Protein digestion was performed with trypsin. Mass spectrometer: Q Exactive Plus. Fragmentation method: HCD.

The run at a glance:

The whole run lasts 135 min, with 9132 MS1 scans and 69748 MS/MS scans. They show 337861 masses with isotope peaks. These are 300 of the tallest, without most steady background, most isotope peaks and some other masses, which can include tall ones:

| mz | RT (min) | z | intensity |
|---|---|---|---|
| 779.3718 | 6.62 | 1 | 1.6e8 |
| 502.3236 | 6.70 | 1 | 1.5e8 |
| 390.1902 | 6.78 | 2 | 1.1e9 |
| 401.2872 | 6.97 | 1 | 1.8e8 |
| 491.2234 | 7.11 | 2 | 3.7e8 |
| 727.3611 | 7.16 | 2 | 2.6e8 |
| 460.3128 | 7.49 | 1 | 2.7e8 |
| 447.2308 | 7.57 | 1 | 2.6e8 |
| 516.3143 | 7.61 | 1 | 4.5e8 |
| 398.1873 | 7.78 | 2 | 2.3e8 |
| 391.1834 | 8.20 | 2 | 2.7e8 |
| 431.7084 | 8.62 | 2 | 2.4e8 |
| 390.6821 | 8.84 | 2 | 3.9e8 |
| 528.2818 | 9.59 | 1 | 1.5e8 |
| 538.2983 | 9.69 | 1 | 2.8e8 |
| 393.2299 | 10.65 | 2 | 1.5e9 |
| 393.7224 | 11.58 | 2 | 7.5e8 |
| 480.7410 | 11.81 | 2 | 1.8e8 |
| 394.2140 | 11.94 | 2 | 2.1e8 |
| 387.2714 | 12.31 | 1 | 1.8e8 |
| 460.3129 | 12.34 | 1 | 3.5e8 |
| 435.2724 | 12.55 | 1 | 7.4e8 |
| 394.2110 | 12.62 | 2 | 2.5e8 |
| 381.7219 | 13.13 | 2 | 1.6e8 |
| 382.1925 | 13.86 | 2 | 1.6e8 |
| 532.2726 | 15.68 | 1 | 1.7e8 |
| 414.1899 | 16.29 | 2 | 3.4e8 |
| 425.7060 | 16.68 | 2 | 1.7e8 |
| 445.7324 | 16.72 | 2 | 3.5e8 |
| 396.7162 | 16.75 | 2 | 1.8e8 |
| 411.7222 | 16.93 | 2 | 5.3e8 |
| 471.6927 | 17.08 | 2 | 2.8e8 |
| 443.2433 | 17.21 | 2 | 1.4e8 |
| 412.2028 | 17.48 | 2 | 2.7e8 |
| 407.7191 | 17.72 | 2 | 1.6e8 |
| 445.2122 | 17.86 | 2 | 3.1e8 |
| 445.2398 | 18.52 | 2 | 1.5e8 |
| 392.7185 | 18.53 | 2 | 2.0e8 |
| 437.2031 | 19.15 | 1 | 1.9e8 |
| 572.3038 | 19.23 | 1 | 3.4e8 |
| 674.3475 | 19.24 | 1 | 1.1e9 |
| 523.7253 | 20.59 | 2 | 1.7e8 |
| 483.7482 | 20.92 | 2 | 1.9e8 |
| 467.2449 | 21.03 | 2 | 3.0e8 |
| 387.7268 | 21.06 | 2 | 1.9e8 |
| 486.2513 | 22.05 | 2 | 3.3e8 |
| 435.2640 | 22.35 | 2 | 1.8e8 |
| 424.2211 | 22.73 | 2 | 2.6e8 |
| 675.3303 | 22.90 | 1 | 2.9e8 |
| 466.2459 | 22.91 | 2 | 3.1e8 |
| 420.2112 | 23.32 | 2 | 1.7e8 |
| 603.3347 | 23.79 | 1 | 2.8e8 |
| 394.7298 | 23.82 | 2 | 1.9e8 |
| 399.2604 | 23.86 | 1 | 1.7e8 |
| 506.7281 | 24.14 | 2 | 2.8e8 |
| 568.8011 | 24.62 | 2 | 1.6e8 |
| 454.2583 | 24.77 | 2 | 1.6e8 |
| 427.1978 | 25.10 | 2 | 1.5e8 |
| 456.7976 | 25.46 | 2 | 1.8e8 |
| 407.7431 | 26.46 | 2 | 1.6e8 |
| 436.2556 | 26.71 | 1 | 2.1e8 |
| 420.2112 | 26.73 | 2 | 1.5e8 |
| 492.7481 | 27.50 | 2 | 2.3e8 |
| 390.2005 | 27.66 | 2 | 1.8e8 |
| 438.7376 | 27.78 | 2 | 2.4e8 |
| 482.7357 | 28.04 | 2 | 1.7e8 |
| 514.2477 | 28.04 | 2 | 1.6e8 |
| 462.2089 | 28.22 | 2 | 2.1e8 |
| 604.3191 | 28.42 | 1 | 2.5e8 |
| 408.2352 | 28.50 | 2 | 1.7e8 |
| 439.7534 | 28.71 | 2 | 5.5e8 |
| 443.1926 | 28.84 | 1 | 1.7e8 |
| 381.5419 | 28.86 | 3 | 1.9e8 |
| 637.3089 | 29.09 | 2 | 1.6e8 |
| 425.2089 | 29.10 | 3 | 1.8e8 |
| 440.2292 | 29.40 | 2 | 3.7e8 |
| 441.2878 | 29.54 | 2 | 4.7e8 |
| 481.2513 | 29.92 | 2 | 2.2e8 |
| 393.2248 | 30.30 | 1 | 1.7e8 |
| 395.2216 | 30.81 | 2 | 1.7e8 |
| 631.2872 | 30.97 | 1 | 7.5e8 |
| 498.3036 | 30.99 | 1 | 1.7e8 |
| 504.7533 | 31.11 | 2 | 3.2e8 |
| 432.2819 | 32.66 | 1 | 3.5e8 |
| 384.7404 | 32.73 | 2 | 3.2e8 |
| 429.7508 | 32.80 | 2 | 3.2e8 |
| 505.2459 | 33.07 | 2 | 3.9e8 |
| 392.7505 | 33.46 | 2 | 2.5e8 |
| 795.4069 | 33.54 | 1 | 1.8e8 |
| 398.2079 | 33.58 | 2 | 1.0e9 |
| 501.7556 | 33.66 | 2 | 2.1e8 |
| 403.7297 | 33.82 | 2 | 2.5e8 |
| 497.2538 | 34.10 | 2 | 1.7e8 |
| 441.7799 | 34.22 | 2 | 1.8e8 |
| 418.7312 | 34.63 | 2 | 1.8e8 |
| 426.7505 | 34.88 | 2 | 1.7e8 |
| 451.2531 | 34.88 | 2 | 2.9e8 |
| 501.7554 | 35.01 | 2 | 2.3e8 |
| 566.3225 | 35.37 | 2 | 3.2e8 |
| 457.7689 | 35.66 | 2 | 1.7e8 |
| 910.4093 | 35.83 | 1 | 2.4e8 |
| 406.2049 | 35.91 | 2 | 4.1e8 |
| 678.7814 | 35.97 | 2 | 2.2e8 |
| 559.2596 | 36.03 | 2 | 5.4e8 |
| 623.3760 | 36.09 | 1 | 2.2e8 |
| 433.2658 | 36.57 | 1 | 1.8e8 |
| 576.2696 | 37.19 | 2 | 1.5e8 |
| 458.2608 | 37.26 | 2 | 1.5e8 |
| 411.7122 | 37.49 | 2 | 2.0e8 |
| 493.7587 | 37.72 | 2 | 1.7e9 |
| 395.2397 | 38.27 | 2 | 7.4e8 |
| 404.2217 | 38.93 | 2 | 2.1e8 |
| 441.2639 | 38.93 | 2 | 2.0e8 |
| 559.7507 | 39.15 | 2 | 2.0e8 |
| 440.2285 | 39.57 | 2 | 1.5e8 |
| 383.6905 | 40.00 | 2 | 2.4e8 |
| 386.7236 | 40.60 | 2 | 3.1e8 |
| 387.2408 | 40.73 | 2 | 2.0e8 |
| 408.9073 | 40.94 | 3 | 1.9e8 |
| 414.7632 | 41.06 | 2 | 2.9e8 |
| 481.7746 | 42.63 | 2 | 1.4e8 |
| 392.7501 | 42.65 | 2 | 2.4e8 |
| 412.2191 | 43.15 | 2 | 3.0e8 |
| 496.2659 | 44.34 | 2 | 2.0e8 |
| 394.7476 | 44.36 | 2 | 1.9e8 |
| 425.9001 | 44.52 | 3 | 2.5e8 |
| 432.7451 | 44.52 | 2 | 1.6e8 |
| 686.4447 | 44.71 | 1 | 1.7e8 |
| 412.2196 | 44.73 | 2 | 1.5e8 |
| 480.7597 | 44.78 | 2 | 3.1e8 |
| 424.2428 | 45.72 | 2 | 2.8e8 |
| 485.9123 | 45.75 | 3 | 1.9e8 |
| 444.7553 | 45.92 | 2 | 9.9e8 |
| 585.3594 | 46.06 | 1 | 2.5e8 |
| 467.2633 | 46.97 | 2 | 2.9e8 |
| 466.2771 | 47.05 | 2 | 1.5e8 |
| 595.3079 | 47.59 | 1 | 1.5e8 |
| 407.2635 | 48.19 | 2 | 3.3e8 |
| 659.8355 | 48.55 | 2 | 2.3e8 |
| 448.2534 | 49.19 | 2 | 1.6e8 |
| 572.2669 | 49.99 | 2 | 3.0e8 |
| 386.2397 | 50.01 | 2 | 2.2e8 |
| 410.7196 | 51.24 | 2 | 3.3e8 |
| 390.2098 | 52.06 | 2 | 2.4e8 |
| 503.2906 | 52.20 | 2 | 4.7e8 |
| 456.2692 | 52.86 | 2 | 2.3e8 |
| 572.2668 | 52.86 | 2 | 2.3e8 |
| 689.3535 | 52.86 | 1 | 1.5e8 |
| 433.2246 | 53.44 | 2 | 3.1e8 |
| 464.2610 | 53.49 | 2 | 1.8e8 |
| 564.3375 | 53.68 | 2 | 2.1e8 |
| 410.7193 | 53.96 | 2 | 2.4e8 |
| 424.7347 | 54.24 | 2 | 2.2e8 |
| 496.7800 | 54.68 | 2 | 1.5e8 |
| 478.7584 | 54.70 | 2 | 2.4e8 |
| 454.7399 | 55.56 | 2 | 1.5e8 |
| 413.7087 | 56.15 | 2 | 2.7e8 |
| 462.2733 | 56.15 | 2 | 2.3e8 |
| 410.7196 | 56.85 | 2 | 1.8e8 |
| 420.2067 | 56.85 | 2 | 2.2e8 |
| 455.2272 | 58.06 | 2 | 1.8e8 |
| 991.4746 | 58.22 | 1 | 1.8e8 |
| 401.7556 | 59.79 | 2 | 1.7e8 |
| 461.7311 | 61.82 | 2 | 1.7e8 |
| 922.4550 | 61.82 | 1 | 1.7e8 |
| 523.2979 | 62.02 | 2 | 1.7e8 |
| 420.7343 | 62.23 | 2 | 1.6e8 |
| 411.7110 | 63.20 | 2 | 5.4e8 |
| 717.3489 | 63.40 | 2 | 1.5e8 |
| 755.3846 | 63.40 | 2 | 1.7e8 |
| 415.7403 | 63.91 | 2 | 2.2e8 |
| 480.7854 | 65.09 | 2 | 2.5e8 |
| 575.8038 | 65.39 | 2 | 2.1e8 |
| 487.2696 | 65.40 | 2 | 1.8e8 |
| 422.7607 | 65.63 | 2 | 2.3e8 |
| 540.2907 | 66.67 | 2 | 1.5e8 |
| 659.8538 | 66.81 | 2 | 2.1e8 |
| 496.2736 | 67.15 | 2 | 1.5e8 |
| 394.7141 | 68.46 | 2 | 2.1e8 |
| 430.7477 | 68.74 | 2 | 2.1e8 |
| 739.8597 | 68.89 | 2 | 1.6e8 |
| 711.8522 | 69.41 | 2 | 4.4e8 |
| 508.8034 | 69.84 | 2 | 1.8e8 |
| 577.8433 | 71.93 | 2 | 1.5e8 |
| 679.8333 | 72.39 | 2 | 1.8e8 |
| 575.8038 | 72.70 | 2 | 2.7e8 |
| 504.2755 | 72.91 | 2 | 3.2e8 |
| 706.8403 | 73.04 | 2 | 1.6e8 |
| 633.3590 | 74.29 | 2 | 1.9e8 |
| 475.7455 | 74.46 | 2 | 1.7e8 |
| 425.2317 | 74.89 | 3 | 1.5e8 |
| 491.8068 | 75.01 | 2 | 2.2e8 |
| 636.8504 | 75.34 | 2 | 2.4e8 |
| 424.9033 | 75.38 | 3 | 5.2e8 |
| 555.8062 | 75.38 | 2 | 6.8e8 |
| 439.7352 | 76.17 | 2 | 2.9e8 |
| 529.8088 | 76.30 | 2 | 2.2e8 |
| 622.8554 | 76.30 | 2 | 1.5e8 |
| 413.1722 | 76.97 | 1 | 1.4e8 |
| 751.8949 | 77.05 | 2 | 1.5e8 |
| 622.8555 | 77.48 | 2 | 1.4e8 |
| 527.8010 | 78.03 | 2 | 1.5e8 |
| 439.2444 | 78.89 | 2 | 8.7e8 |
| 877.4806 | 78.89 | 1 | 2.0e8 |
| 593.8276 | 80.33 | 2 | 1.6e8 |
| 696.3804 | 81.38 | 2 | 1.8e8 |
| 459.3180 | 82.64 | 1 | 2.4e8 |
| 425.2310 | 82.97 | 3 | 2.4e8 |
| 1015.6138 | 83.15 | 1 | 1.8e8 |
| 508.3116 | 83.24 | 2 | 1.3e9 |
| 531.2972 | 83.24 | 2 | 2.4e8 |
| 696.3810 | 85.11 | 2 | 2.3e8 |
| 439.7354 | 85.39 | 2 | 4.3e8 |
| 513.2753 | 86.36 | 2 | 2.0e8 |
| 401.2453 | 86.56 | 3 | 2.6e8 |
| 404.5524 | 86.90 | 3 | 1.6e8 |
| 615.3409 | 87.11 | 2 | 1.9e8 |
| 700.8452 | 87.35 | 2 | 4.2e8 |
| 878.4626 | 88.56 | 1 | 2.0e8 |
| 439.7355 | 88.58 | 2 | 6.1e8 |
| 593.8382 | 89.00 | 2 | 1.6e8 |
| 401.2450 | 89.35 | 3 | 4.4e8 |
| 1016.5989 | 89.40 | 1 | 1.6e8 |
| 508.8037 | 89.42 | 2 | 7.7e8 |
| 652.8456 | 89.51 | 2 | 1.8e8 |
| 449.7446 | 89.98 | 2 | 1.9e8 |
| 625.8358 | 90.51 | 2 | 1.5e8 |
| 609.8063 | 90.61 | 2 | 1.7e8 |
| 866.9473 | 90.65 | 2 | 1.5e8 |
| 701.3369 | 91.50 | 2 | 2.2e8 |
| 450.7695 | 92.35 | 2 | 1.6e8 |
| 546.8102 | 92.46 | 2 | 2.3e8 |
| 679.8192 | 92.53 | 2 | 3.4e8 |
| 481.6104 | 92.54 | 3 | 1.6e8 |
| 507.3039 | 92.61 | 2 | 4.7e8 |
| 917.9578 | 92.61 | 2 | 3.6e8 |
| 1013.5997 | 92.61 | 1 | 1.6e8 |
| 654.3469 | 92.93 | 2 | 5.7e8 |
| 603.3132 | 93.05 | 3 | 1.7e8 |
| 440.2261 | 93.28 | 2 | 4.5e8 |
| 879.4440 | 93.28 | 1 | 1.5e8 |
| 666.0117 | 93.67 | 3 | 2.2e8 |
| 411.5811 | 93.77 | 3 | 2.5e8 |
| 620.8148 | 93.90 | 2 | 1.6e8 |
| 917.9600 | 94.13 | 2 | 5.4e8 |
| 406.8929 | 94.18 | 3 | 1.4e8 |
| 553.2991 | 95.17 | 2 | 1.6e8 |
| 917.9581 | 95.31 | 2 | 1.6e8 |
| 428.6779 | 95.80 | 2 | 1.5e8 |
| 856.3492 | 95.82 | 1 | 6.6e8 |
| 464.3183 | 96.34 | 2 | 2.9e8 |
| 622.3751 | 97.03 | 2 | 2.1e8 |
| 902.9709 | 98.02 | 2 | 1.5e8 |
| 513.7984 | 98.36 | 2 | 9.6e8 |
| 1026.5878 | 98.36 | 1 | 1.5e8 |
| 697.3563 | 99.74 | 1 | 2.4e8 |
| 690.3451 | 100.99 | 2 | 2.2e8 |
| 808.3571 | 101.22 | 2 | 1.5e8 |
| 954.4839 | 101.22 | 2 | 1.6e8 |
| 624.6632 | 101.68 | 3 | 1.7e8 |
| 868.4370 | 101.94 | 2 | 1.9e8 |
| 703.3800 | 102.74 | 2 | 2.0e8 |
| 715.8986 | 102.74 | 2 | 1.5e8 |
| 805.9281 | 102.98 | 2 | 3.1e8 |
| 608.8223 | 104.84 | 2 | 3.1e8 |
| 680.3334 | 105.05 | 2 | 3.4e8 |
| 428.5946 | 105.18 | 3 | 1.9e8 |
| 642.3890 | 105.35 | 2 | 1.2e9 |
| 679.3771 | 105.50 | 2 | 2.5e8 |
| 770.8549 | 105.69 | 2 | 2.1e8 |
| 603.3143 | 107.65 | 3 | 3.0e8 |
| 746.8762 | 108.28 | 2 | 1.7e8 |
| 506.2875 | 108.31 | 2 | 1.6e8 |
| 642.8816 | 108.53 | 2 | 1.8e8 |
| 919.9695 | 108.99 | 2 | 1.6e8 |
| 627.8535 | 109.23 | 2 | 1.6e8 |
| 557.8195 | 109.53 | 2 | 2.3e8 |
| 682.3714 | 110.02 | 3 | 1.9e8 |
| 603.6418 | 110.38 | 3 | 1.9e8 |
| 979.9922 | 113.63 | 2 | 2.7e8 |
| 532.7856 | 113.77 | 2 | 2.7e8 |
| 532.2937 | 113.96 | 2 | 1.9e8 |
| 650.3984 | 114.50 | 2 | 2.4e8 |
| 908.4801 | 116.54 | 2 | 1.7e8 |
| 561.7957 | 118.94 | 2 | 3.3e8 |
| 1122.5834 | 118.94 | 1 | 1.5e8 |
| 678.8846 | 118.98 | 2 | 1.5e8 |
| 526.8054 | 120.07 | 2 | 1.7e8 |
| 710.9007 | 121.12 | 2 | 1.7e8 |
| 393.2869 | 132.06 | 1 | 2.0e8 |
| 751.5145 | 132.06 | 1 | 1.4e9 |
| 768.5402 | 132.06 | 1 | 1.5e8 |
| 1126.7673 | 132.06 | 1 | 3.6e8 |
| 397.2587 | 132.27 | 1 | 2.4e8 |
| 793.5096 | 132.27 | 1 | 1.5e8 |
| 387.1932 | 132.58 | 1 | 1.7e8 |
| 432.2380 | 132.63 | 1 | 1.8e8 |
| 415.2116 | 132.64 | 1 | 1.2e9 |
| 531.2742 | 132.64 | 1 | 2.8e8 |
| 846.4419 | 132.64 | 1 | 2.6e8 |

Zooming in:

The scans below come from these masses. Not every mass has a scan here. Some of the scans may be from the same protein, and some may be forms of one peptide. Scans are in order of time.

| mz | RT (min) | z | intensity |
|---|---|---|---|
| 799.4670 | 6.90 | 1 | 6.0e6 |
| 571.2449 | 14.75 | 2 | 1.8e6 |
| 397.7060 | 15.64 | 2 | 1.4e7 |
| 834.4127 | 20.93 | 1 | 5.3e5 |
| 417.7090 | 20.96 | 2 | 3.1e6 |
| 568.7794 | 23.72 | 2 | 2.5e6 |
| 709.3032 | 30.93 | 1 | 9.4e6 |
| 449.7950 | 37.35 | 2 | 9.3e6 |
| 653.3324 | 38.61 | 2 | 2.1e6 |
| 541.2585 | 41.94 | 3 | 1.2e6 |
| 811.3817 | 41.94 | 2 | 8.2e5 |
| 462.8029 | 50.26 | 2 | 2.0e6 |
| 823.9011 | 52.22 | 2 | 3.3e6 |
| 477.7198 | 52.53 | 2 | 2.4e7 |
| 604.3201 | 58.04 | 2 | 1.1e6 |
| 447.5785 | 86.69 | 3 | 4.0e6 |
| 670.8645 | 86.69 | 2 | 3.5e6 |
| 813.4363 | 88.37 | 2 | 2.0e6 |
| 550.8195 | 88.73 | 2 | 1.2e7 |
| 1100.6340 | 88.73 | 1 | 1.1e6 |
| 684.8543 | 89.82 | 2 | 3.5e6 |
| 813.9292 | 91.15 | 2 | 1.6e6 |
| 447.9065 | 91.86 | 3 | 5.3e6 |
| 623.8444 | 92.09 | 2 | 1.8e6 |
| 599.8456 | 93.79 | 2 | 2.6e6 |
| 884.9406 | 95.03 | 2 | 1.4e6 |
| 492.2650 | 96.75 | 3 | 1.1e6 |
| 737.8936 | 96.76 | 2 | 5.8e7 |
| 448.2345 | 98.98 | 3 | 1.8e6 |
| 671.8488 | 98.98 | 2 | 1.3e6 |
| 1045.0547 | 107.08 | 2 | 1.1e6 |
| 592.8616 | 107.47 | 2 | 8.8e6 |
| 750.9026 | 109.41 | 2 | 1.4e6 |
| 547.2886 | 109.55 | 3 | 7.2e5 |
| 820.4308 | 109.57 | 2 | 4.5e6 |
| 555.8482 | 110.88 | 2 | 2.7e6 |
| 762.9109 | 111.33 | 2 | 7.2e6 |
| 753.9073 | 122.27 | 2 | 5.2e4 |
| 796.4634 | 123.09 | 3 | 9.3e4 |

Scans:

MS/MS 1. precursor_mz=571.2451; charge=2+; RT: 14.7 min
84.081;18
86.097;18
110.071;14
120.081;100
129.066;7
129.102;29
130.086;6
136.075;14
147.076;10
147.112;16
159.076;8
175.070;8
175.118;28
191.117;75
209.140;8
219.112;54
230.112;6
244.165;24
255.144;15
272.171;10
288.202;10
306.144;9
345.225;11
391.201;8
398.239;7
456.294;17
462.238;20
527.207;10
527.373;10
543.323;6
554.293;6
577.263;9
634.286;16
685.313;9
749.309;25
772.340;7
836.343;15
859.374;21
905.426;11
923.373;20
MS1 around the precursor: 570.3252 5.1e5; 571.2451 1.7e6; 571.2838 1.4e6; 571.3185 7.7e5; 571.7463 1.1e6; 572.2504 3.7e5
Best hit: FASSN(+0.98)GDAM(+15.99)PK
P(correct): 99%
What each peak is: 147.11 is y1; 244.17 is y2; 391.20 is y3; 462.24 is y4; 577.26 is y5; 634.29 is y6; 749.31 is y7; 836.34 is y8; 923.37 is y9; 219.11 is b2; 306.14 is b3; 129.10 is y1-H2O; 130.09 is y1-NH3; 398.24 is y4-CH4SO; 685.31 is y7-CH4SO; 772.34 is y8-CH4SO; 859.37 is y9-CH4SO; 191.12 is a2; 147.08 is int SS-CO; 159.08 is int AS; 175.07 is int SS; 84.08 is imm K-NH3; 120.08 is imm F

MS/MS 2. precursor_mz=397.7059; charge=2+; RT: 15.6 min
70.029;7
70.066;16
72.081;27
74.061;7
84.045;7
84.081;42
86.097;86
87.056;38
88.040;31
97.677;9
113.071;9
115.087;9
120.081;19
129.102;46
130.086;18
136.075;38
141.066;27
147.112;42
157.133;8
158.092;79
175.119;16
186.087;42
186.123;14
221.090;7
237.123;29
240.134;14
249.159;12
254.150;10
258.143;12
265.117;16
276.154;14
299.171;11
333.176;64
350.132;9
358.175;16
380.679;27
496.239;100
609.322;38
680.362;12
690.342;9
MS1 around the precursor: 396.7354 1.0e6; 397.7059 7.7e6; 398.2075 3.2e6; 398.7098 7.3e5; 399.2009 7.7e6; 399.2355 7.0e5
Best hit: NALDYAK
P(correct): 50%
What each peak is: 147.11 is y1; 496.24 is y4; 609.32 is y5; 680.36 is y6; 186.09 is b2; 299.17 is b3; 129.10 is y1-H2O; 130.09 is y1-NH3; 87.06 is a1; 158.09 is a2; 350.13 is int DYA; 84.08 is imm K-NH3; 86.10 is imm L/I; 88.04 is imm D; 136.08 is imm Y

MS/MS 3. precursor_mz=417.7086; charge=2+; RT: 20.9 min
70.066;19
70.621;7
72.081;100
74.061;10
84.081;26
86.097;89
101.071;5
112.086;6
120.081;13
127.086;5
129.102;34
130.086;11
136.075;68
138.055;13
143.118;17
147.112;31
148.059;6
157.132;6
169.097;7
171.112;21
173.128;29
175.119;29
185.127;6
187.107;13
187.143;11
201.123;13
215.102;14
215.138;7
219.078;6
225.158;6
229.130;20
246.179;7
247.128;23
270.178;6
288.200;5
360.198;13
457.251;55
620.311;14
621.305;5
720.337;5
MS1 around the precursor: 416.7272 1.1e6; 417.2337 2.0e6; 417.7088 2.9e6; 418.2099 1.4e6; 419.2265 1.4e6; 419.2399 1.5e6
Best hit: VDYPGGAR
P(correct): 95%
What each peak is: 175.12 is y1; 360.20 is y4; 457.25 is y5; 229.13 is y5++; 620.31 is y6; 215.10 is b2; 187.11 is a2; 70.07 is imm P; 72.08 is imm V; 112.09 is imm R-NH3; 136.08 is imm Y

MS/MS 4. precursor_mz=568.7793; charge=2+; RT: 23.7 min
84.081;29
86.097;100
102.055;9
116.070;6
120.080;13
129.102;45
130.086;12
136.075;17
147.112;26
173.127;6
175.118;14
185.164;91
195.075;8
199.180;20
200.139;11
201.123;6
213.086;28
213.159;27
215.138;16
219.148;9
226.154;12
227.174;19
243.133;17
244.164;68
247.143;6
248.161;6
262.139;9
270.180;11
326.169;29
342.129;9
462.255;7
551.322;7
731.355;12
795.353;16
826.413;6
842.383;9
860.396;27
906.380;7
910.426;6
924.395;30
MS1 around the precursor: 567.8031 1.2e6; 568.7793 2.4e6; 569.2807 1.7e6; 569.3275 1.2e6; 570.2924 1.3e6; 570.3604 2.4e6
Best hit: VIEGM(+15.99)ETVDK
P(correct): 99%
What each peak is: 147.11 is y1; 262.14 is y2; 462.26 is y4; 795.35 is y7; 924.40 is y8; 213.16 is b2; 129.10 is y1-H2O; 130.09 is y1-NH3; 731.36 is y7-CH4SO; 860.40 is y8-CH4SO; 906.38 is y8-H2O; 185.16 is a2; 173.13 is int TV-CO; 201.12 is int TV; 215.14 is int IE-CO; 243.13 is int IE; 84.08 is imm K-NH3; 86.10 is imm L/I; 102.06 is imm E

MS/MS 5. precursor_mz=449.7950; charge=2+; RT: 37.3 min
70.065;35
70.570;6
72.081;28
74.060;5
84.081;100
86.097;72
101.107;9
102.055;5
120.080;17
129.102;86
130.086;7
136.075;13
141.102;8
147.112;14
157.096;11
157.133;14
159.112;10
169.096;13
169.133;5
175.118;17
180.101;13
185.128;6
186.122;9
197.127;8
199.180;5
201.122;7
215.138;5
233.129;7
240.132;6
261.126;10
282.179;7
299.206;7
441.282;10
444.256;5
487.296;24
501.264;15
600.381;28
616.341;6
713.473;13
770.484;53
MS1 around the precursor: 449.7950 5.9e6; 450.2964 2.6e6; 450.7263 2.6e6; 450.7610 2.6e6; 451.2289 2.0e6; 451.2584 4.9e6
Best hit: KGIIAQIR
P(correct): 99%
What each peak is: 175.12 is y1; 487.30 is y4; 600.38 is y5; 770.48 is y7; 186.12 is b2; 299.21 is b3; 169.10 is b2-NH3; 282.18 is b3-NH3; 101.11 is a1; 441.28 is p-NH3++; 84.08 is imm K-NH3; 86.10 is imm L/I

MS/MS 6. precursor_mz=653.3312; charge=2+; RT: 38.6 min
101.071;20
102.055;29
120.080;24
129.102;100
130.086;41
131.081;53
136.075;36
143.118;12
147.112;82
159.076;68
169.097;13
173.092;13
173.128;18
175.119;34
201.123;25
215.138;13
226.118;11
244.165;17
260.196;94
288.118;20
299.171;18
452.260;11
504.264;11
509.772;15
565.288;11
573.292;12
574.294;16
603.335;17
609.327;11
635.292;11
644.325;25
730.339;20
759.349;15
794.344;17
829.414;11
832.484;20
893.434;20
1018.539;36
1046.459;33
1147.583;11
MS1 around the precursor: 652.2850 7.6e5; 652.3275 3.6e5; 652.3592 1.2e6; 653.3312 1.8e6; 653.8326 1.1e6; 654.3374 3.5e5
Best hit: SAEN(+0.98)ATKVEN(+0.98)IK
P(correct): 99%
What each peak is: 147.11 is y1; 260.20 is y2; 504.26 is y4; 603.34 is y5; 452.26 is y8++; 1018.54 is y9; 509.77 is y9++; 1147.58 is y10; 574.29 is y10++; 159.08 is b2; 288.12 is b3; 1046.46 is b10; 129.10 is y1-H2O; 130.09 is y1-NH3; 565.29 is y10-H2O++; 131.08 is a2; 644.33 is p-H2O++; 173.09 is int AT; 102.06 is imm E

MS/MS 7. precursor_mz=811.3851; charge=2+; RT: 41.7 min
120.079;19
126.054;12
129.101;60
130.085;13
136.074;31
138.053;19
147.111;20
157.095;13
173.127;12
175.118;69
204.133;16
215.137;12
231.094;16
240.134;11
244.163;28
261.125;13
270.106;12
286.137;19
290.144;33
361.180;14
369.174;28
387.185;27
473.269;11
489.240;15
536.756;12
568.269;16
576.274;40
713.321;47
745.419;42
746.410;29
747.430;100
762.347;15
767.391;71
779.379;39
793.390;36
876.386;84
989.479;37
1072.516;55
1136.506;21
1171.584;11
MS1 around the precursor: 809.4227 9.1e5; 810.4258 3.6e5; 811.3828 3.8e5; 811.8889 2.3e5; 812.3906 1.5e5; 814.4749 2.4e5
Best hit: VGETVM(+15.99)IYHSQAN(+0.98)R
P(correct): 99%
What each peak is: 175.12 is y1; 290.14 is y2; 361.18 is y3; 489.24 is y4; 576.27 is y5; 713.32 is y6; 876.39 is y7; 989.48 is y8; 1136.51 is y9; 157.10 is b2; 286.14 is b3; 387.19 is b4; 1072.52 is y9-CH4SO; 1171.58 is y10-CH4SO; 369.17 is b4-H2O; 129.10 is a2; 779.38 is p-CH4SO++; 231.09 is int ET; 261.13 is int M(+15.99)I; 136.07 is imm Y

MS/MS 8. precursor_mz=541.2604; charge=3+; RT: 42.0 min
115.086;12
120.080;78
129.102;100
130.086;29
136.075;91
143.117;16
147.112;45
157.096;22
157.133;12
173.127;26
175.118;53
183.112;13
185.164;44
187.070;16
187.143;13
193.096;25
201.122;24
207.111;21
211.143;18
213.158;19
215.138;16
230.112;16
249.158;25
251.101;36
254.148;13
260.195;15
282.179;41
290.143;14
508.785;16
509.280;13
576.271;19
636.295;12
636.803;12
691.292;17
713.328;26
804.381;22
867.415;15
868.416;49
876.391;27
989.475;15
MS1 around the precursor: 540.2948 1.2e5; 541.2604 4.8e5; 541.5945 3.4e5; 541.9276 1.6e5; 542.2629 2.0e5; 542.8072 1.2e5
The same neutral mass as scan 7, in a different charge state and at about the same time. Recurring here: scan 7's b2, y1, y2, y5, y6, y7 and y8.
Best hit: VGETVM(+15.99)IYHSQAN(+0.98)R
P(correct): 95%
What each peak is: 175.12 is y1; 290.14 is y2; 576.27 is y5; 713.33 is y6; 876.39 is y7; 989.48 is y8; 157.10 is b2; 129.10 is a2; 136.08 is imm Y

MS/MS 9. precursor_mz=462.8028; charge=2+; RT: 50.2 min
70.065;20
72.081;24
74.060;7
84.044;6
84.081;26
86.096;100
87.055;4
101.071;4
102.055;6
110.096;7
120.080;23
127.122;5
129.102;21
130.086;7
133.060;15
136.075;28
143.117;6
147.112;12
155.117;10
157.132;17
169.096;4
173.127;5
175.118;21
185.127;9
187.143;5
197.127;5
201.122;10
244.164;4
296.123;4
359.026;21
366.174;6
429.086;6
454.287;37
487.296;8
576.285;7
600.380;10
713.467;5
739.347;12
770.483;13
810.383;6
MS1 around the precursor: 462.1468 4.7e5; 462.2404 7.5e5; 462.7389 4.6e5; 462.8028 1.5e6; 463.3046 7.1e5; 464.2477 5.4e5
Against scan 5, this peptide measures about 26.02 Da heavier. Recurring here: that scan's y1, y4, y5 and y7.
Best hit: (+26.02)-KGIIAQIR
P(correct): 85%
What each peak is: 175.12 is y1; 487.30 is y4; 600.38 is y5; 713.47 is y6; 770.48 is y7; 155.12 is b1; 127.12 is a1; 454.29 is p-NH3++; 84.04 is imm Q-NH3; 84.08 is imm K-NH3; 86.10 is imm L/I; 101.07 is imm Q

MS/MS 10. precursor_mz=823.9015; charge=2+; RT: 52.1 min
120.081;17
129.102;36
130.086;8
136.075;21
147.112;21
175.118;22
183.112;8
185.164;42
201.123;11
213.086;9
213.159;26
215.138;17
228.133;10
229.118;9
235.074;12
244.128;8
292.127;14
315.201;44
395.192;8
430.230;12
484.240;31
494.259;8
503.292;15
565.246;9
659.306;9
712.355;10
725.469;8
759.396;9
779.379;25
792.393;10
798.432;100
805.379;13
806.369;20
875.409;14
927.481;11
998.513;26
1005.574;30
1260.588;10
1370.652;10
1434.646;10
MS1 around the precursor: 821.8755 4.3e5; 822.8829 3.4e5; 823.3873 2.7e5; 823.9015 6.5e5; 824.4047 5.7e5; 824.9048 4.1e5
Best hit: (+26.02)-VGETVM(+15.99)IYHSQANR
P(correct): 35%
What each peak is: 175.12 is y1; 875.41 is y7; 183.11 is b2; 659.31 is b6; 395.19 is b4-H2O; 494.26 is b5-H2O; 136.08 is imm Y

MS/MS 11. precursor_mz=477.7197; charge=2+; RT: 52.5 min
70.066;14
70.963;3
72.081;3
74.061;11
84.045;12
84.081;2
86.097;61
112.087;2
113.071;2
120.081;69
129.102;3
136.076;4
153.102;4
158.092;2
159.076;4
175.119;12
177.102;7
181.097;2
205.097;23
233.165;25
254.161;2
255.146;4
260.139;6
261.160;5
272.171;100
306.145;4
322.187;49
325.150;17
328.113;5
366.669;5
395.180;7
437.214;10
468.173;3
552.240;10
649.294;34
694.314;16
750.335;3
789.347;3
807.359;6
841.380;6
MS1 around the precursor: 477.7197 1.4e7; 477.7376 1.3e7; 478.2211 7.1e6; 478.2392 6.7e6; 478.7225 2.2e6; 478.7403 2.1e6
Best hit: FGTPDDFR
P(correct): 99%
What each peak is: 175.12 is y1; 322.19 is y2; 437.21 is y3; 552.24 is y4; 649.29 is y5; 325.15 is y5++; 750.34 is y6; 807.36 is y7; 205.10 is b2; 306.15 is b3; 158.09 is y1-NH3; 366.67 is y6-H2O++; 789.35 is y7-H2O; 395.18 is y7-H2O++; 177.10 is a2; 159.08 is int GT; 328.11 is int PDD; 70.07 is imm P; 74.06 is imm T; 112.09 is imm R-NH3; 120.08 is imm F

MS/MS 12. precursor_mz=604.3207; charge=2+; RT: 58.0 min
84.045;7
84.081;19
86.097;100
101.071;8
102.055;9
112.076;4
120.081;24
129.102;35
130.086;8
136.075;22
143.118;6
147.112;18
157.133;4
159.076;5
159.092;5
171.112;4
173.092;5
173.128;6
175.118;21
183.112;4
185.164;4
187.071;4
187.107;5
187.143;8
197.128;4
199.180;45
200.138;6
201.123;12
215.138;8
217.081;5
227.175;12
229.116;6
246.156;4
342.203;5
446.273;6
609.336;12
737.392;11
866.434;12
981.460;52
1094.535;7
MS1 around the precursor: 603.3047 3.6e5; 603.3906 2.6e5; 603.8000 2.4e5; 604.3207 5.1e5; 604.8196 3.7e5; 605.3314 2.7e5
Best hit: IIDEQYSLAR
P(correct): 99%
What each peak is: 175.12 is y1; 246.16 is y2; 446.27 is y4; 609.34 is y5; 737.39 is y6; 866.43 is y7; 981.46 is y8; 1094.54 is y9; 227.18 is b2; 342.20 is b3; 199.18 is a2; 173.13 is int SL-CO; 183.11 is int SL-H2O; 201.12 is int SL; 229.12 is int ID; 84.05 is imm E-H2O; 86.10 is imm L/I; 101.07 is imm Q; 102.06 is imm E; 136.08 is imm Y

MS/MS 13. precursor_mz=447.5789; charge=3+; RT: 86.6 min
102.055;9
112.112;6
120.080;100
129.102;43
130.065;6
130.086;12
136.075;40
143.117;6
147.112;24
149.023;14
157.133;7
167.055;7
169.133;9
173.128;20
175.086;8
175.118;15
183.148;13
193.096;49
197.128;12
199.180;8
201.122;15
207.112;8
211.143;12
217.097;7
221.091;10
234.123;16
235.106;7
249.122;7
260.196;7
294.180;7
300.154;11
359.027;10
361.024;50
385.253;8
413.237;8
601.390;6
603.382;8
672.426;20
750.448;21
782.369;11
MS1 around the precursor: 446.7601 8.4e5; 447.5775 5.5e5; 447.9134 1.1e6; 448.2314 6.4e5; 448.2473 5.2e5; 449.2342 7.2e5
Best hit: NFETVFNTLKK
P(correct): 90%
What each peak is: 147.11 is y1; 603.38 is y5; 750.45 is y6; 129.10 is y1-H2O; 130.09 is y1-NH3; 234.12 is a2; 102.06 is imm E; 120.08 is imm F

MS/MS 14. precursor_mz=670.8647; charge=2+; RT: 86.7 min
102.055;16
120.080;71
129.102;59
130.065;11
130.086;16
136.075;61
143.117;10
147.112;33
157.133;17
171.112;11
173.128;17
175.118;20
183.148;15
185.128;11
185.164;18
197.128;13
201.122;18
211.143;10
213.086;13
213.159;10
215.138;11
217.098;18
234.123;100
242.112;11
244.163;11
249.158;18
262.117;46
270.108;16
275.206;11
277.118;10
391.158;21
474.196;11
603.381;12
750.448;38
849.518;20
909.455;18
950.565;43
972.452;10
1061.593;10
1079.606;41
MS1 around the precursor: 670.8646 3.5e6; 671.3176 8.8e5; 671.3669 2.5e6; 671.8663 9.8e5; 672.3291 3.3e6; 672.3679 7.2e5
The same neutral mass as scan 13, at another charge and at about the same time. Shared peaks include that scan's y1, y5 and y6.
Best hit: NFETVFNTLKK
P(correct): 99%
What each peak is: 147.11 is y1; 275.21 is y2; 603.38 is y5; 750.45 is y6; 849.52 is y7; 950.57 is y8; 1079.61 is y9; 262.12 is b2; 391.16 is b3; 129.10 is y1-H2O; 130.09 is y1-NH3; 1061.59 is y9-H2O; 474.20 is b4-H2O; 234.12 is a2; 173.13 is int TV-CO; 197.13 is int TL-H2O; 201.12 is int TV; 215.14 is int TL; 277.12 is int FE; 102.06 is imm E; 120.08 is imm F

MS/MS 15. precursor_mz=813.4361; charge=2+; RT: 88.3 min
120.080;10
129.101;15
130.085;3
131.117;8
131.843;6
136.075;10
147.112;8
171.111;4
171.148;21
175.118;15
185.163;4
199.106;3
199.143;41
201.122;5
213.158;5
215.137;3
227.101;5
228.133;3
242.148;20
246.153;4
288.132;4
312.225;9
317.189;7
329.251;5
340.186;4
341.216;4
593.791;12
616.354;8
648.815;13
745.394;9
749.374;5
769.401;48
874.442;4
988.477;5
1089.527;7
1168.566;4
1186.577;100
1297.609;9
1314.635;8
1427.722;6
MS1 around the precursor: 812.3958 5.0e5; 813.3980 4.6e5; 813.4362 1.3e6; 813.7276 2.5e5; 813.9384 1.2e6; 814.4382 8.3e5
Best hit: VVIQPTNEEWIAAR
P(correct): 99%
What each peak is: 175.12 is y1; 246.15 is y2; 317.19 is y3; 616.35 is y5; 745.39 is y6; 874.44 is y7; 988.48 is y8; 1089.53 is y9; 1186.58 is y10; 593.79 is y10++; 1314.64 is y11; 1427.72 is y12; 199.14 is b2; 312.23 is b3; 1168.57 is y10-H2O; 1297.61 is y11-NH3; 648.82 is y11-H2O++; 171.15 is a2; 171.11 is int PT-CO; 185.16 is int VI-CO; 199.11 is int PT; 213.16 is int VI; 242.15 is int IQ; 341.22 is int VIQ

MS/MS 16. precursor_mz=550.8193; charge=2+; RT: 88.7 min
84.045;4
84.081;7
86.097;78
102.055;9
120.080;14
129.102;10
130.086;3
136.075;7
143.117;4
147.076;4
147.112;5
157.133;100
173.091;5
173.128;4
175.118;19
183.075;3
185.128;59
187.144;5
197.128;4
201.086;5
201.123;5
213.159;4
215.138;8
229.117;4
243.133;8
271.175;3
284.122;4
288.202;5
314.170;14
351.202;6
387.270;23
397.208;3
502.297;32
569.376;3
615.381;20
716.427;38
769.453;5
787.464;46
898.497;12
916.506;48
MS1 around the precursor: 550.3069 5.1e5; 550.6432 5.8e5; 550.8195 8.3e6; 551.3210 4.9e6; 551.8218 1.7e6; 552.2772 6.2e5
Best hit: ALEATIDVLR
P(correct): 99%
What each peak is: 175.12 is y1; 288.20 is y2; 387.27 is y3; 502.30 is y4; 615.38 is y5; 716.43 is y6; 787.46 is y7; 916.51 is y8; 185.13 is b2; 314.17 is b3; 271.18 is y2-NH3; 769.45 is y7-H2O; 898.50 is y8-H2O; 157.13 is a2; 173.09 is int AT; 183.08 is int EA-H2O; 187.14 is int TI-CO; 197.13 is int TI-H2O; 201.09 is int EA; 201.12 is int ID-CO; 213.16 is int VL; 215.14 is int TI; 229.12 is int ID; 243.13 is int LE; 84.05 is imm E-H2O; 86.10 is imm L/I; 102.06 is imm E

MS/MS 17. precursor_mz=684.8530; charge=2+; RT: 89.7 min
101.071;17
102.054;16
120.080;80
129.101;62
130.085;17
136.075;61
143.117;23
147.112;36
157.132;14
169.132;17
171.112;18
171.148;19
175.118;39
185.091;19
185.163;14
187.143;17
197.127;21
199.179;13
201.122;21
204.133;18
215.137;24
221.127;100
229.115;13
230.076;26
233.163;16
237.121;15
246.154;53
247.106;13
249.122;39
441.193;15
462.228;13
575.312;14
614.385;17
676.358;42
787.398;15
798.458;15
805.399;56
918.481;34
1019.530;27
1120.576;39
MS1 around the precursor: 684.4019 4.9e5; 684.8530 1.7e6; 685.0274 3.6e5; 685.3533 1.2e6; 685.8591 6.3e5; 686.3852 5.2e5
Best hit: TFTTLETLTN(+0.98)AR
P(correct): 99%
What each peak is: 175.12 is y1; 246.15 is y2; 462.23 is y4; 575.31 is y5; 676.36 is y6; 805.40 is y7; 918.48 is y8; 1019.53 is y9; 1120.58 is y10; 249.12 is b2; 221.13 is a2; 187.14 is int TL-CO; 197.13 is int TL-H2O; 215.14 is int TL; 102.05 is imm E; 120.08 is imm F

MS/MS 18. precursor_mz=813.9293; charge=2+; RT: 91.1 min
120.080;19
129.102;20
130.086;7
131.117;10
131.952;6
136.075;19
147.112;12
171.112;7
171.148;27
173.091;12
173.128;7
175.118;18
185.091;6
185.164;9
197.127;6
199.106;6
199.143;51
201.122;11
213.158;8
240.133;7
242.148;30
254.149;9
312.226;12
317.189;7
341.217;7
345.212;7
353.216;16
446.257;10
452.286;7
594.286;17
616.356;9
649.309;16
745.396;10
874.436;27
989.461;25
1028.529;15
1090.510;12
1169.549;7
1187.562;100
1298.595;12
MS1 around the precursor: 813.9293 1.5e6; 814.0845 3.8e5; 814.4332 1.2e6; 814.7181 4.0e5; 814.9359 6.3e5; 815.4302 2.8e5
Compared with scan 15, this peptide measures about 0.99 Da heavier. Shared peaks include scan 15's b2, b3, y1, y3, y5, y6 and y7. Shifted by that mass, divided by the ion's charge: scan 15's y8 to 989.46, y9 to 1090.51, y10 to 1187.56, y10++ to 594.29.
Best hit: VVIQPTN(+0.98)EEWIAAR
P(correct): 99%
What each peak is: 175.12 is y1; 317.19 is y3; 616.36 is y5; 745.40 is y6; 874.44 is y7; 989.46 is y8; 1090.51 is y9; 1187.56 is y10; 594.29 is y10++; 199.14 is b2; 312.23 is b3; 1169.55 is y10-H2O; 1298.60 is y11-NH3; 649.31 is y11-H2O++; 171.15 is a2; 171.11 is int PT-CO; 185.16 is int VI-CO; 199.11 is int PT; 213.16 is int VI; 242.15 is int IQ; 341.22 is int VIQ

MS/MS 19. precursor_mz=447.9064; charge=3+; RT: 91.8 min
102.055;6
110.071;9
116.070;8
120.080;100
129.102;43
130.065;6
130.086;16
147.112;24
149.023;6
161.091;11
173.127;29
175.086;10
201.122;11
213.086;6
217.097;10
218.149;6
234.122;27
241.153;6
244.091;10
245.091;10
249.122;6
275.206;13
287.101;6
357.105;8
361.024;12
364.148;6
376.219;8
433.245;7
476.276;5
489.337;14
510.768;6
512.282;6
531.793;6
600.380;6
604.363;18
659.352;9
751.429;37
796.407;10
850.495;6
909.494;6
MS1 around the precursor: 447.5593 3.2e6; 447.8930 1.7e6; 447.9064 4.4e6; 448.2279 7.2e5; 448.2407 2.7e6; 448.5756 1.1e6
Against scan 13, this peptide measures about 0.98 Da heavier. Shared peaks include scan 13's y1. Moved by the same mass: that scan's y5 to 604.36, y6 to 751.43.
Best hit: NFETVFN(+0.98)TLKK
P(correct): 99%
What each peak is: 147.11 is y1; 275.21 is y2; 489.34 is y4; 604.36 is y5; 751.43 is y6; 376.22 is y6++; 850.50 is y7; 476.28 is y8++; 129.10 is y1-H2O; 130.09 is y1-NH3; 531.79 is y9-H2O++; 245.09 is b2-NH3; 234.12 is a2; 173.13 is int TV-CO; 201.12 is int TV; 364.15 is int FN(+0.98)T; 102.06 is imm E; 120.08 is imm F

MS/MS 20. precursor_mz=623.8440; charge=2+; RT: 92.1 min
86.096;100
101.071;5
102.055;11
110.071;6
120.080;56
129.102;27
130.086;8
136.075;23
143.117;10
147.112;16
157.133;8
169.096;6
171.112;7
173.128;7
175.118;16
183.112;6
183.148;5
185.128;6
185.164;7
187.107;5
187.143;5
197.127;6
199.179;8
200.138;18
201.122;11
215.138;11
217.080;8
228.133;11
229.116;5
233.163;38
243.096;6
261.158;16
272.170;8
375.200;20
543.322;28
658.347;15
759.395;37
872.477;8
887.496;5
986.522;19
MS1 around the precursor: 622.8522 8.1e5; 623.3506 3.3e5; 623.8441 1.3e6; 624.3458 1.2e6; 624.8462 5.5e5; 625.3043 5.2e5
Best hit: FINITN(+0.98)GITPR
P(correct): 99%
What each peak is: 175.12 is y1; 272.17 is y2; 543.32 is y5; 658.35 is y6; 759.40 is y7; 872.48 is y8; 986.52 is y9; 261.16 is b2; 375.20 is b3; 233.16 is a2; 143.12 is int GI-CO; 171.11 is int GI; 187.14 is int IT-CO; 197.13 is int IT-H2O; 200.14 is int IN-CO; 215.14 is int IT; 217.08 is int TN(+0.98); 228.13 is int IN; 86.10 is imm L/I; 120.08 is imm F

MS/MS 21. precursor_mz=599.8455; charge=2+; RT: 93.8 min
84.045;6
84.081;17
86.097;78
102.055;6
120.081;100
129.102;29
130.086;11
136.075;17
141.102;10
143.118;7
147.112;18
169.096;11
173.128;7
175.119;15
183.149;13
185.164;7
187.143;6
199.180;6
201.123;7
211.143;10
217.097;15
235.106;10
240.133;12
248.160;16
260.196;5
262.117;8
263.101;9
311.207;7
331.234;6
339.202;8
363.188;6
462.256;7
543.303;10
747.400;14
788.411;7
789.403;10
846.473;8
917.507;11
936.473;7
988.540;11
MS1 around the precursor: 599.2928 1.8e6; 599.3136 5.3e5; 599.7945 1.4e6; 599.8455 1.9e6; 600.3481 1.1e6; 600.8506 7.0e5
Best hit: LPAAVWVVDTK
P(correct): 99%
What each peak is: 147.11 is y1; 248.16 is y2; 363.19 is y3; 462.26 is y4; 747.40 is y6; 846.47 is y7; 917.51 is y8; 988.54 is y9; 543.30 is y10++; 211.14 is b2; 129.10 is y1-H2O; 130.09 is y1-NH3; 183.15 is a2; 240.13 is int PAA; 339.20 is int PAAV; 84.08 is imm K-NH3; 86.10 is imm L/I

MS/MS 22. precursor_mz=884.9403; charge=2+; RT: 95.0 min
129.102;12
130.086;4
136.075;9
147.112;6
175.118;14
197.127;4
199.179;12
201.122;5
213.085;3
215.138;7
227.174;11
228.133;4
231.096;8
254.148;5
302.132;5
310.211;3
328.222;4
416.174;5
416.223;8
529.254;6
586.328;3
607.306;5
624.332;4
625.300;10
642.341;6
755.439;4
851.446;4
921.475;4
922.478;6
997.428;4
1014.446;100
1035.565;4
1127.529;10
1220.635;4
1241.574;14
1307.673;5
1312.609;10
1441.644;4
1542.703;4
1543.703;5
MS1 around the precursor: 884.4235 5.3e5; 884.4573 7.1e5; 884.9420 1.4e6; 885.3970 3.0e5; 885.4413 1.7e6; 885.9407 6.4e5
Best hit: LLTEANIPYESSFER
P(correct): 99%
What each peak is: 175.12 is y1; 1014.45 is y8; 1127.53 is y9; 1241.57 is y10; 1312.61 is y11; 1441.64 is y12; 1542.70 is y13; 227.17 is b2; 328.22 is b3; 642.34 is b6; 997.43 is y8-NH3; 310.21 is b3-H2O; 624.33 is b6-H2O; 199.18 is a2; 197.13 is int LT-H2O; 213.09 is int TE-H2O; 215.14 is int LT; 228.13 is int NI; 231.10 is int TE; 302.13 is int TEA; 416.17 is int TEAN; 136.08 is imm Y; 1543.70 is y13 isotope

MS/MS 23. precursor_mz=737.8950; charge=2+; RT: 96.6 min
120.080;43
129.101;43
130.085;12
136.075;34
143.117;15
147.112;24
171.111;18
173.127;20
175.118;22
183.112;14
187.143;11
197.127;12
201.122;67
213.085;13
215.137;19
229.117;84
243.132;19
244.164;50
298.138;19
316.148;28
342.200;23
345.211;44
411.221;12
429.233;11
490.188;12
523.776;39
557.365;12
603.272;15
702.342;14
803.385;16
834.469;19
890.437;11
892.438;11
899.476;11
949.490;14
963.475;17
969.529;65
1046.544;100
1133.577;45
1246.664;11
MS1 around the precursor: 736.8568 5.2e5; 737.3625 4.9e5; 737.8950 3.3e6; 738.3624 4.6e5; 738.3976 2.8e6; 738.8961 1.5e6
Best hit: IDLSPDNYLVTPK
P(correct): 99%
What each peak is: 147.11 is y1; 244.16 is y2; 345.21 is y3; 557.37 is y5; 834.47 is y7; 949.49 is y8; 1046.54 is y9; 523.78 is y9++; 1133.58 is y10; 1246.66 is y11; 229.12 is b2; 342.20 is b3; 429.23 is b4; 129.10 is y1-H2O; 130.09 is y1-NH3; 411.22 is b4-H2O; 201.12 is a2; 213.09 is int PD; 298.14 is int DLS-H2O; 316.15 is int DLS; 490.19 is int PDNY; 603.27 is int PDNYL; 702.34 is int PDNYLV; 136.08 is imm Y

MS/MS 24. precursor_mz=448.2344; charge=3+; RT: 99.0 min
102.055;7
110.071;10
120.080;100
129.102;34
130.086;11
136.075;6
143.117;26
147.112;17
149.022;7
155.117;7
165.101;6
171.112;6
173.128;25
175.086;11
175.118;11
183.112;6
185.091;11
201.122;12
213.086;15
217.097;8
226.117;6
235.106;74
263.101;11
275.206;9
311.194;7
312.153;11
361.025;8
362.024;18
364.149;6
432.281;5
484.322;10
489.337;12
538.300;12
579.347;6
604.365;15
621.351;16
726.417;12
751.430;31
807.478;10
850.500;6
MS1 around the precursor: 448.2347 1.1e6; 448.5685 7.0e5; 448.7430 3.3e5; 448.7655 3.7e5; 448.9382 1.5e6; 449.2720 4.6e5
Against scan 19, this peptide measures about 0.98 Da heavier. Recurring here: scan 19's y1, y2, y4, y5, y6 and y7.
Best hit: N(+0.98)FETVFN(+0.98)TLKK
P(correct): 95%
What each peak is: 147.11 is y1; 275.21 is y2; 489.34 is y4; 604.37 is y5; 751.43 is y6; 850.50 is y7; 263.10 is b2; 129.10 is y1-H2O; 130.09 is y1-NH3; 235.11 is a2; 364.15 is a3; 173.13 is int TV-CO; 183.11 is int TV-H2O; 201.12 is int TV; 102.06 is imm E; 120.08 is imm F

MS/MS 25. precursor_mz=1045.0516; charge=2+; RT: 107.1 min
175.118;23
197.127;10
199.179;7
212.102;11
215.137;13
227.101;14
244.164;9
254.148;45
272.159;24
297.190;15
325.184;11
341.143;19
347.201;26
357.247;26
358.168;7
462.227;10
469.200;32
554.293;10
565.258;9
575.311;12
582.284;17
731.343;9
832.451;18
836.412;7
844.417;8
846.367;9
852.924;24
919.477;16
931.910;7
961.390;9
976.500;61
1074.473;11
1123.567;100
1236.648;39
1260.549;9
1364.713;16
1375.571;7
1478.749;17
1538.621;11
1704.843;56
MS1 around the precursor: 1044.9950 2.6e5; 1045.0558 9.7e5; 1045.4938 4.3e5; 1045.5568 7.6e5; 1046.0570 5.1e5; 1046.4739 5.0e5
Best hit: no peptide assigned

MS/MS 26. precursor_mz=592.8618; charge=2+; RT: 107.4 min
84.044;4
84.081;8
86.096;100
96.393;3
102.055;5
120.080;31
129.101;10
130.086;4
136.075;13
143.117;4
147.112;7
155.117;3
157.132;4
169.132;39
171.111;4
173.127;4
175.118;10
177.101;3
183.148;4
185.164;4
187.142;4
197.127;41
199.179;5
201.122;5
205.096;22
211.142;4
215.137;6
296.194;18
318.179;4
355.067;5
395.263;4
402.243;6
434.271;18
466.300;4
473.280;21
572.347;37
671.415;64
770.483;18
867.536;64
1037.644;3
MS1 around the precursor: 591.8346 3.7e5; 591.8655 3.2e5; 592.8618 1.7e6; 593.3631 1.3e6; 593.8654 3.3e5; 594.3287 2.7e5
Best hit: FGLPVVVALNR
P(correct): 99%
What each peak is: 175.12 is y1; 402.24 is y3; 473.28 is y4; 572.35 is y5; 671.42 is y6; 770.48 is y7; 867.54 is y8; 434.27 is y8++; 1037.64 is y10; 205.10 is b2; 318.18 is b3; 177.10 is a2; 143.12 is int GL-CO; 169.13 is int PV-CO; 171.11 is int GL; 183.15 is int LP-CO; 197.13 is int PV; 211.14 is int LP; 296.19 is int PVV; 395.26 is int PVVV; 466.30 is int PVVVA; 86.10 is imm L/I; 120.08 is imm F

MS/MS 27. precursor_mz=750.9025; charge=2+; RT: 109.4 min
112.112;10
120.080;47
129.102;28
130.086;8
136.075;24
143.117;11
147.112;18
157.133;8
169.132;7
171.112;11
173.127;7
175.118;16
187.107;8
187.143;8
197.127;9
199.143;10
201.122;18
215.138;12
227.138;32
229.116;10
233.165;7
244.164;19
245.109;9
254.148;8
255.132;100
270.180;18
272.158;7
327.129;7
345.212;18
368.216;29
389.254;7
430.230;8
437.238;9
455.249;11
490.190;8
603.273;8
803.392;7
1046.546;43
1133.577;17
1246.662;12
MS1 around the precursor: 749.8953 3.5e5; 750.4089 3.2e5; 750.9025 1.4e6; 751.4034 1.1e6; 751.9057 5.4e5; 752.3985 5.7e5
Relative to scan 23, the neutral mass is about 26.02 Da heavier. The peaks in common include scan 23's y1, y2, y3, y9, y10 and y11. Shifted by that mass: that scan's b2 to 255.13, b3 to 368.22, b4 to 455.25.
Best hit: (+26.02)-IDLSPDNYLVTPK
P(correct): 85%
What each peak is: 147.11 is y1; 244.16 is y2; 345.21 is y3; 1046.55 is y9; 1133.58 is y10; 1246.66 is y11; 255.13 is b2; 368.22 is b3; 455.25 is b4; 129.10 is y1-H2O; 130.09 is y1-NH3; 437.24 is b4-H2O; 112.11 is a1; 227.14 is a2; 173.13 is int LS-CO; 201.12 is int LS; 229.12 is int DL; 327.13 is int PDN; 490.19 is int PDNY; 603.27 is int PDNYL; 136.08 is imm Y

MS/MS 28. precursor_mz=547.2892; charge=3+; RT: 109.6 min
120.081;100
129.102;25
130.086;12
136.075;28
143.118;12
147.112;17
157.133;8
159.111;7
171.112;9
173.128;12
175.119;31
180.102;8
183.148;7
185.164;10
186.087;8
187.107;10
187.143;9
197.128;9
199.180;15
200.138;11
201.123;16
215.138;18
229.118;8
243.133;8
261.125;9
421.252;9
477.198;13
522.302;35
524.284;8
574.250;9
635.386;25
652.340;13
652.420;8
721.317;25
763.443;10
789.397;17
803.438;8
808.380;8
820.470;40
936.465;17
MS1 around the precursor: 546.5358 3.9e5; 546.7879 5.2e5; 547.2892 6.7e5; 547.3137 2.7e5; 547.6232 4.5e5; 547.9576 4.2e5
Best hit: LM(+15.99)TDPFVGQLTFVR
P(correct): 99%
What each peak is: 175.12 is y1; 421.25 is y3; 522.30 is y4; 635.39 is y5; 763.44 is y6; 820.47 is y7; 261.13 is b2; 477.20 is b4; 574.25 is b5; 721.32 is b6; 803.44 is y7-NH3; 197.13 is b2-CH4SO; 186.09 is int GQ; 187.14 is int LT-CO; 215.14 is int LT; 120.08 is imm F
Likely also present: LEEHLEGIVNIFHQYSVR (4+, m/z 546.54): 243.13 is b2; 524.28 is y4; 652.34 is y5; 789.40 is y6; 808.38 is b7; 936.47 is y7

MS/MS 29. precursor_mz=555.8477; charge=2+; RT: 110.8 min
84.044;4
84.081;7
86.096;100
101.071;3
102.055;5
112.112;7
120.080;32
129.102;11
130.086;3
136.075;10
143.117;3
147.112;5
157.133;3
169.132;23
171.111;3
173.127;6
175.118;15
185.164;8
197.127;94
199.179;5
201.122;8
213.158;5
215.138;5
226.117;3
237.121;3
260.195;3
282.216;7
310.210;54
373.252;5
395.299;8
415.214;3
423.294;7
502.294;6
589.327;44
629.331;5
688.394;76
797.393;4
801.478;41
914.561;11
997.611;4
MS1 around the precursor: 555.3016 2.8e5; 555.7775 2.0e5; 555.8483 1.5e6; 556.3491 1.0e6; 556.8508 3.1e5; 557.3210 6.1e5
Best hit: (+26.02)-LGLIVSEVVR
P(correct): 85%
What each peak is: 175.12 is y1; 373.25 is y3; 502.29 is y4; 589.33 is y5; 688.39 is y6; 801.48 is y7; 914.56 is y8; 197.13 is b2; 310.21 is b3; 423.29 is b4; 112.11 is a1; 169.13 is a2; 282.22 is a3; 395.30 is a4; 143.12 is int GL-CO; 171.11 is int GL; 185.16 is int IV-CO; 213.16 is int IV; 415.21 is int VSEV; 84.04 is imm E-H2O; 86.10 is imm L/I; 102.06 is imm E

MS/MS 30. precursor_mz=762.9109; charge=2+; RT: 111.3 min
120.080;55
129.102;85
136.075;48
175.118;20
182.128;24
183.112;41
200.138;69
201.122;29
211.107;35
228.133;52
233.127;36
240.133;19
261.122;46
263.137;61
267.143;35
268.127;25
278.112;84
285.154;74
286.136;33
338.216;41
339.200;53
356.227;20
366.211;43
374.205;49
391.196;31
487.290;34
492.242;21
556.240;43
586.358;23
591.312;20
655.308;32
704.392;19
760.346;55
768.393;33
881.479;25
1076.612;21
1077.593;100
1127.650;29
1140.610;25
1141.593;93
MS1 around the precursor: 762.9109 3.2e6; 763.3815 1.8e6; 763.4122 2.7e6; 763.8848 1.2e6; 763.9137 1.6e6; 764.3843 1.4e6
Best hit: QVGVPYIIVFM(+15.99)N(+0.98)K
P(correct): 95%
What each peak is: 556.24 is y4; 655.31 is y5; 768.39 is y6; 881.48 is y7; 1141.59 is y9; 228.13 is b2; 285.15 is b3; 129.10 is y1-H2O; 492.24 is y4-CH4SO; 591.31 is y5-CH4SO; 704.39 is y6-CH4SO; 1077.59 is y9-CH4SO; 211.11 is b2-NH3; 267.14 is b3-H2O; 268.13 is b3-NH3; 366.21 is b4-H2O; 200.14 is a2; 374.21 is int PYI; 487.29 is int PYII; 586.36 is int PYIIV; 120.08 is imm F; 136.08 is imm Y

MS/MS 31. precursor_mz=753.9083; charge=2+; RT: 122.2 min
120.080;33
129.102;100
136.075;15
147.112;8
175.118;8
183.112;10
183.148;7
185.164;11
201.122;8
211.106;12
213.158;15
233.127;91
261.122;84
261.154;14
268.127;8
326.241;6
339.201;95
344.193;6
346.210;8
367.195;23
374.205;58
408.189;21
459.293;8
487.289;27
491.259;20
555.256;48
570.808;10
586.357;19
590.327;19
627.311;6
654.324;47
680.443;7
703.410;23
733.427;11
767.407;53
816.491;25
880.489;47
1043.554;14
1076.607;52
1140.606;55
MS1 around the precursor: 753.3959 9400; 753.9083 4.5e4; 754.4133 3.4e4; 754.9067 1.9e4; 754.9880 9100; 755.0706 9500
Best hit: (-17.03)-QVGVPYIIVFM(+15.99)NK
P(correct): 99%
What each peak is: 147.11 is y1; 261.15 is y2; 408.19 is y3; 555.26 is y4; 654.32 is y5; 767.41 is y6; 880.49 is y7; 1043.55 is y8; 1140.61 is y9; 570.81 is y9++; 211.11 is b2; 268.13 is b3; 367.20 is b4; 627.31 is b6; 129.10 is y1-H2O; 344.19 is y3-CH4SO; 491.26 is y4-CH4SO; 590.33 is y5-CH4SO; 703.41 is y6-CH4SO; 816.49 is y7-CH4SO; 1076.61 is y9-CH4SO; 183.11 is a2; 339.20 is a4; 326.24 is int IIV; 374.21 is int PYI; 487.29 is int PYII; 586.36 is int PYIIV; 733.43 is int PYIIVF; 120.08 is imm F; 136.08 is imm Y

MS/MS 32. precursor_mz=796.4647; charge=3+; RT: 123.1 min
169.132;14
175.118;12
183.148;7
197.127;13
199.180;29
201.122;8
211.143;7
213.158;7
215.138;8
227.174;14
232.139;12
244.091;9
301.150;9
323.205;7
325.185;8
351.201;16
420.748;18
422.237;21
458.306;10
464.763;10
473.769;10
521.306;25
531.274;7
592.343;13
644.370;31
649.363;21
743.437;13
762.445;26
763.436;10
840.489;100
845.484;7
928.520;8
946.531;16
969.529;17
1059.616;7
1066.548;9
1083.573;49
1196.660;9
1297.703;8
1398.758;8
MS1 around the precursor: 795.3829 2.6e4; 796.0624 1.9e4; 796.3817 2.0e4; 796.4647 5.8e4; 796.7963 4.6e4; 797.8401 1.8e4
Best hit: IIPGPVAVAGITTINEPVGELLGR via the M+1 peak
P(correct): 99%
What each peak is: 175.12 is y1; 232.14 is y2; 458.31 is y4; 644.37 is y6; 743.44 is y7; 840.49 is y8; 420.75 is y8++; 969.53 is y9; 1083.57 is y10; 1196.66 is y11; 1297.70 is y12; 1398.76 is y13; 227.17 is b2; 1066.55 is y10-NH3; 946.53 is y19-NH3++; 199.18 is a2; 169.13 is int PV-CO; 183.15 is int IP-CO; 197.13 is int PV; 211.14 is int IP; 215.14 is int IT; 244.09 is int NE; 325.19 is int GPVA; 351.20 is int PGPV; 422.24 is int PGPVA; 521.31 is int PGPVAV

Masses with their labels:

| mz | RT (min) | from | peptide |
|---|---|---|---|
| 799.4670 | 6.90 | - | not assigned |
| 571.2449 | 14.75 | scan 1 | FASSN(+0.98)GDAM(+15.99)PK |
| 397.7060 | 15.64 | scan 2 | NALDYAK (uncertain) |
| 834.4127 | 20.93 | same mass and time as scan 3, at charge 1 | VDYPGGAR |
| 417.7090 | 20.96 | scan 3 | VDYPGGAR |
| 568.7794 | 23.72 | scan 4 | VIEGM(+15.99)ETVDK |
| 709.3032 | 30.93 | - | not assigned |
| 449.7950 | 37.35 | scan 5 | KGIIAQIR |
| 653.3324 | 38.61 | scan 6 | SAEN(+0.98)ATKVEN(+0.98)IK |
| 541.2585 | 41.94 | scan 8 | VGETVM(+15.99)IYHSQAN(+0.98)R |
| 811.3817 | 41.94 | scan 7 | VGETVM(+15.99)IYHSQAN(+0.98)R |
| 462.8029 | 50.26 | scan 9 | (+26.02)-KGIIAQIR |
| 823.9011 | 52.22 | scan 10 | (+26.02)-VGETVM(+15.99)IYHSQANR (only a guess) |
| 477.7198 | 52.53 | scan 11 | FGTPDDFR |
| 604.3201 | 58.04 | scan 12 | IIDEQYSLAR |
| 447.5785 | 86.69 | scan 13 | NFETVFNTLKK |
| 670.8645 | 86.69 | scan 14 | NFETVFNTLKK |
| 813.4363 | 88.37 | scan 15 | VVIQPTNEEWIAAR |
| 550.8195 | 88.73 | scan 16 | ALEATIDVLR |
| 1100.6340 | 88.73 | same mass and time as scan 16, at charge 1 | ALEATIDVLR |
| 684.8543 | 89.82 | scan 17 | TFTTLETLTN(+0.98)AR |
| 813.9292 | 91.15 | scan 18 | VVIQPTN(+0.98)EEWIAAR |
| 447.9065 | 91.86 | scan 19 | NFETVFN(+0.98)TLKK |
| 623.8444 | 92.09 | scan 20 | FINITN(+0.98)GITPR |
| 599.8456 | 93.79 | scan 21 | LPAAVWVVDTK |
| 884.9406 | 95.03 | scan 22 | LLTEANIPYESSFER |
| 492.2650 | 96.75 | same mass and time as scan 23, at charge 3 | IDLSPDNYLVTPK |
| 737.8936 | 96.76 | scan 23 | IDLSPDNYLVTPK |
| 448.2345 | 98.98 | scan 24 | N(+0.98)FETVFN(+0.98)TLKK |
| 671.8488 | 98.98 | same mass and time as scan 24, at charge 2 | N(+0.98)FETVFN(+0.98)TLKK |
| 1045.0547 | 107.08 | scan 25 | not assigned |
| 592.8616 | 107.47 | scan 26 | FGLPVVVALNR |
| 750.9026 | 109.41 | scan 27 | (+26.02)-IDLSPDNYLVTPK |
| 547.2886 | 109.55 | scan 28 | LM(+15.99)TDPFVGQLTFVR |
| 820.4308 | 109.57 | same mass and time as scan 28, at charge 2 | LM(+15.99)TDPFVGQLTFVR |
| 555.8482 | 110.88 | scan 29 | (+26.02)-LGLIVSEVVR |
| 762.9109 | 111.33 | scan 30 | QVGVPYIIVFM(+15.99)N(+0.98)K |
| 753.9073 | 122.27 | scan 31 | (-17.03)-QVGVPYIIVFM(+15.99)NK |
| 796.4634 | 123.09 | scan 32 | IIPGPVAVAGITTINEPVGELLGR via the M+1 peak |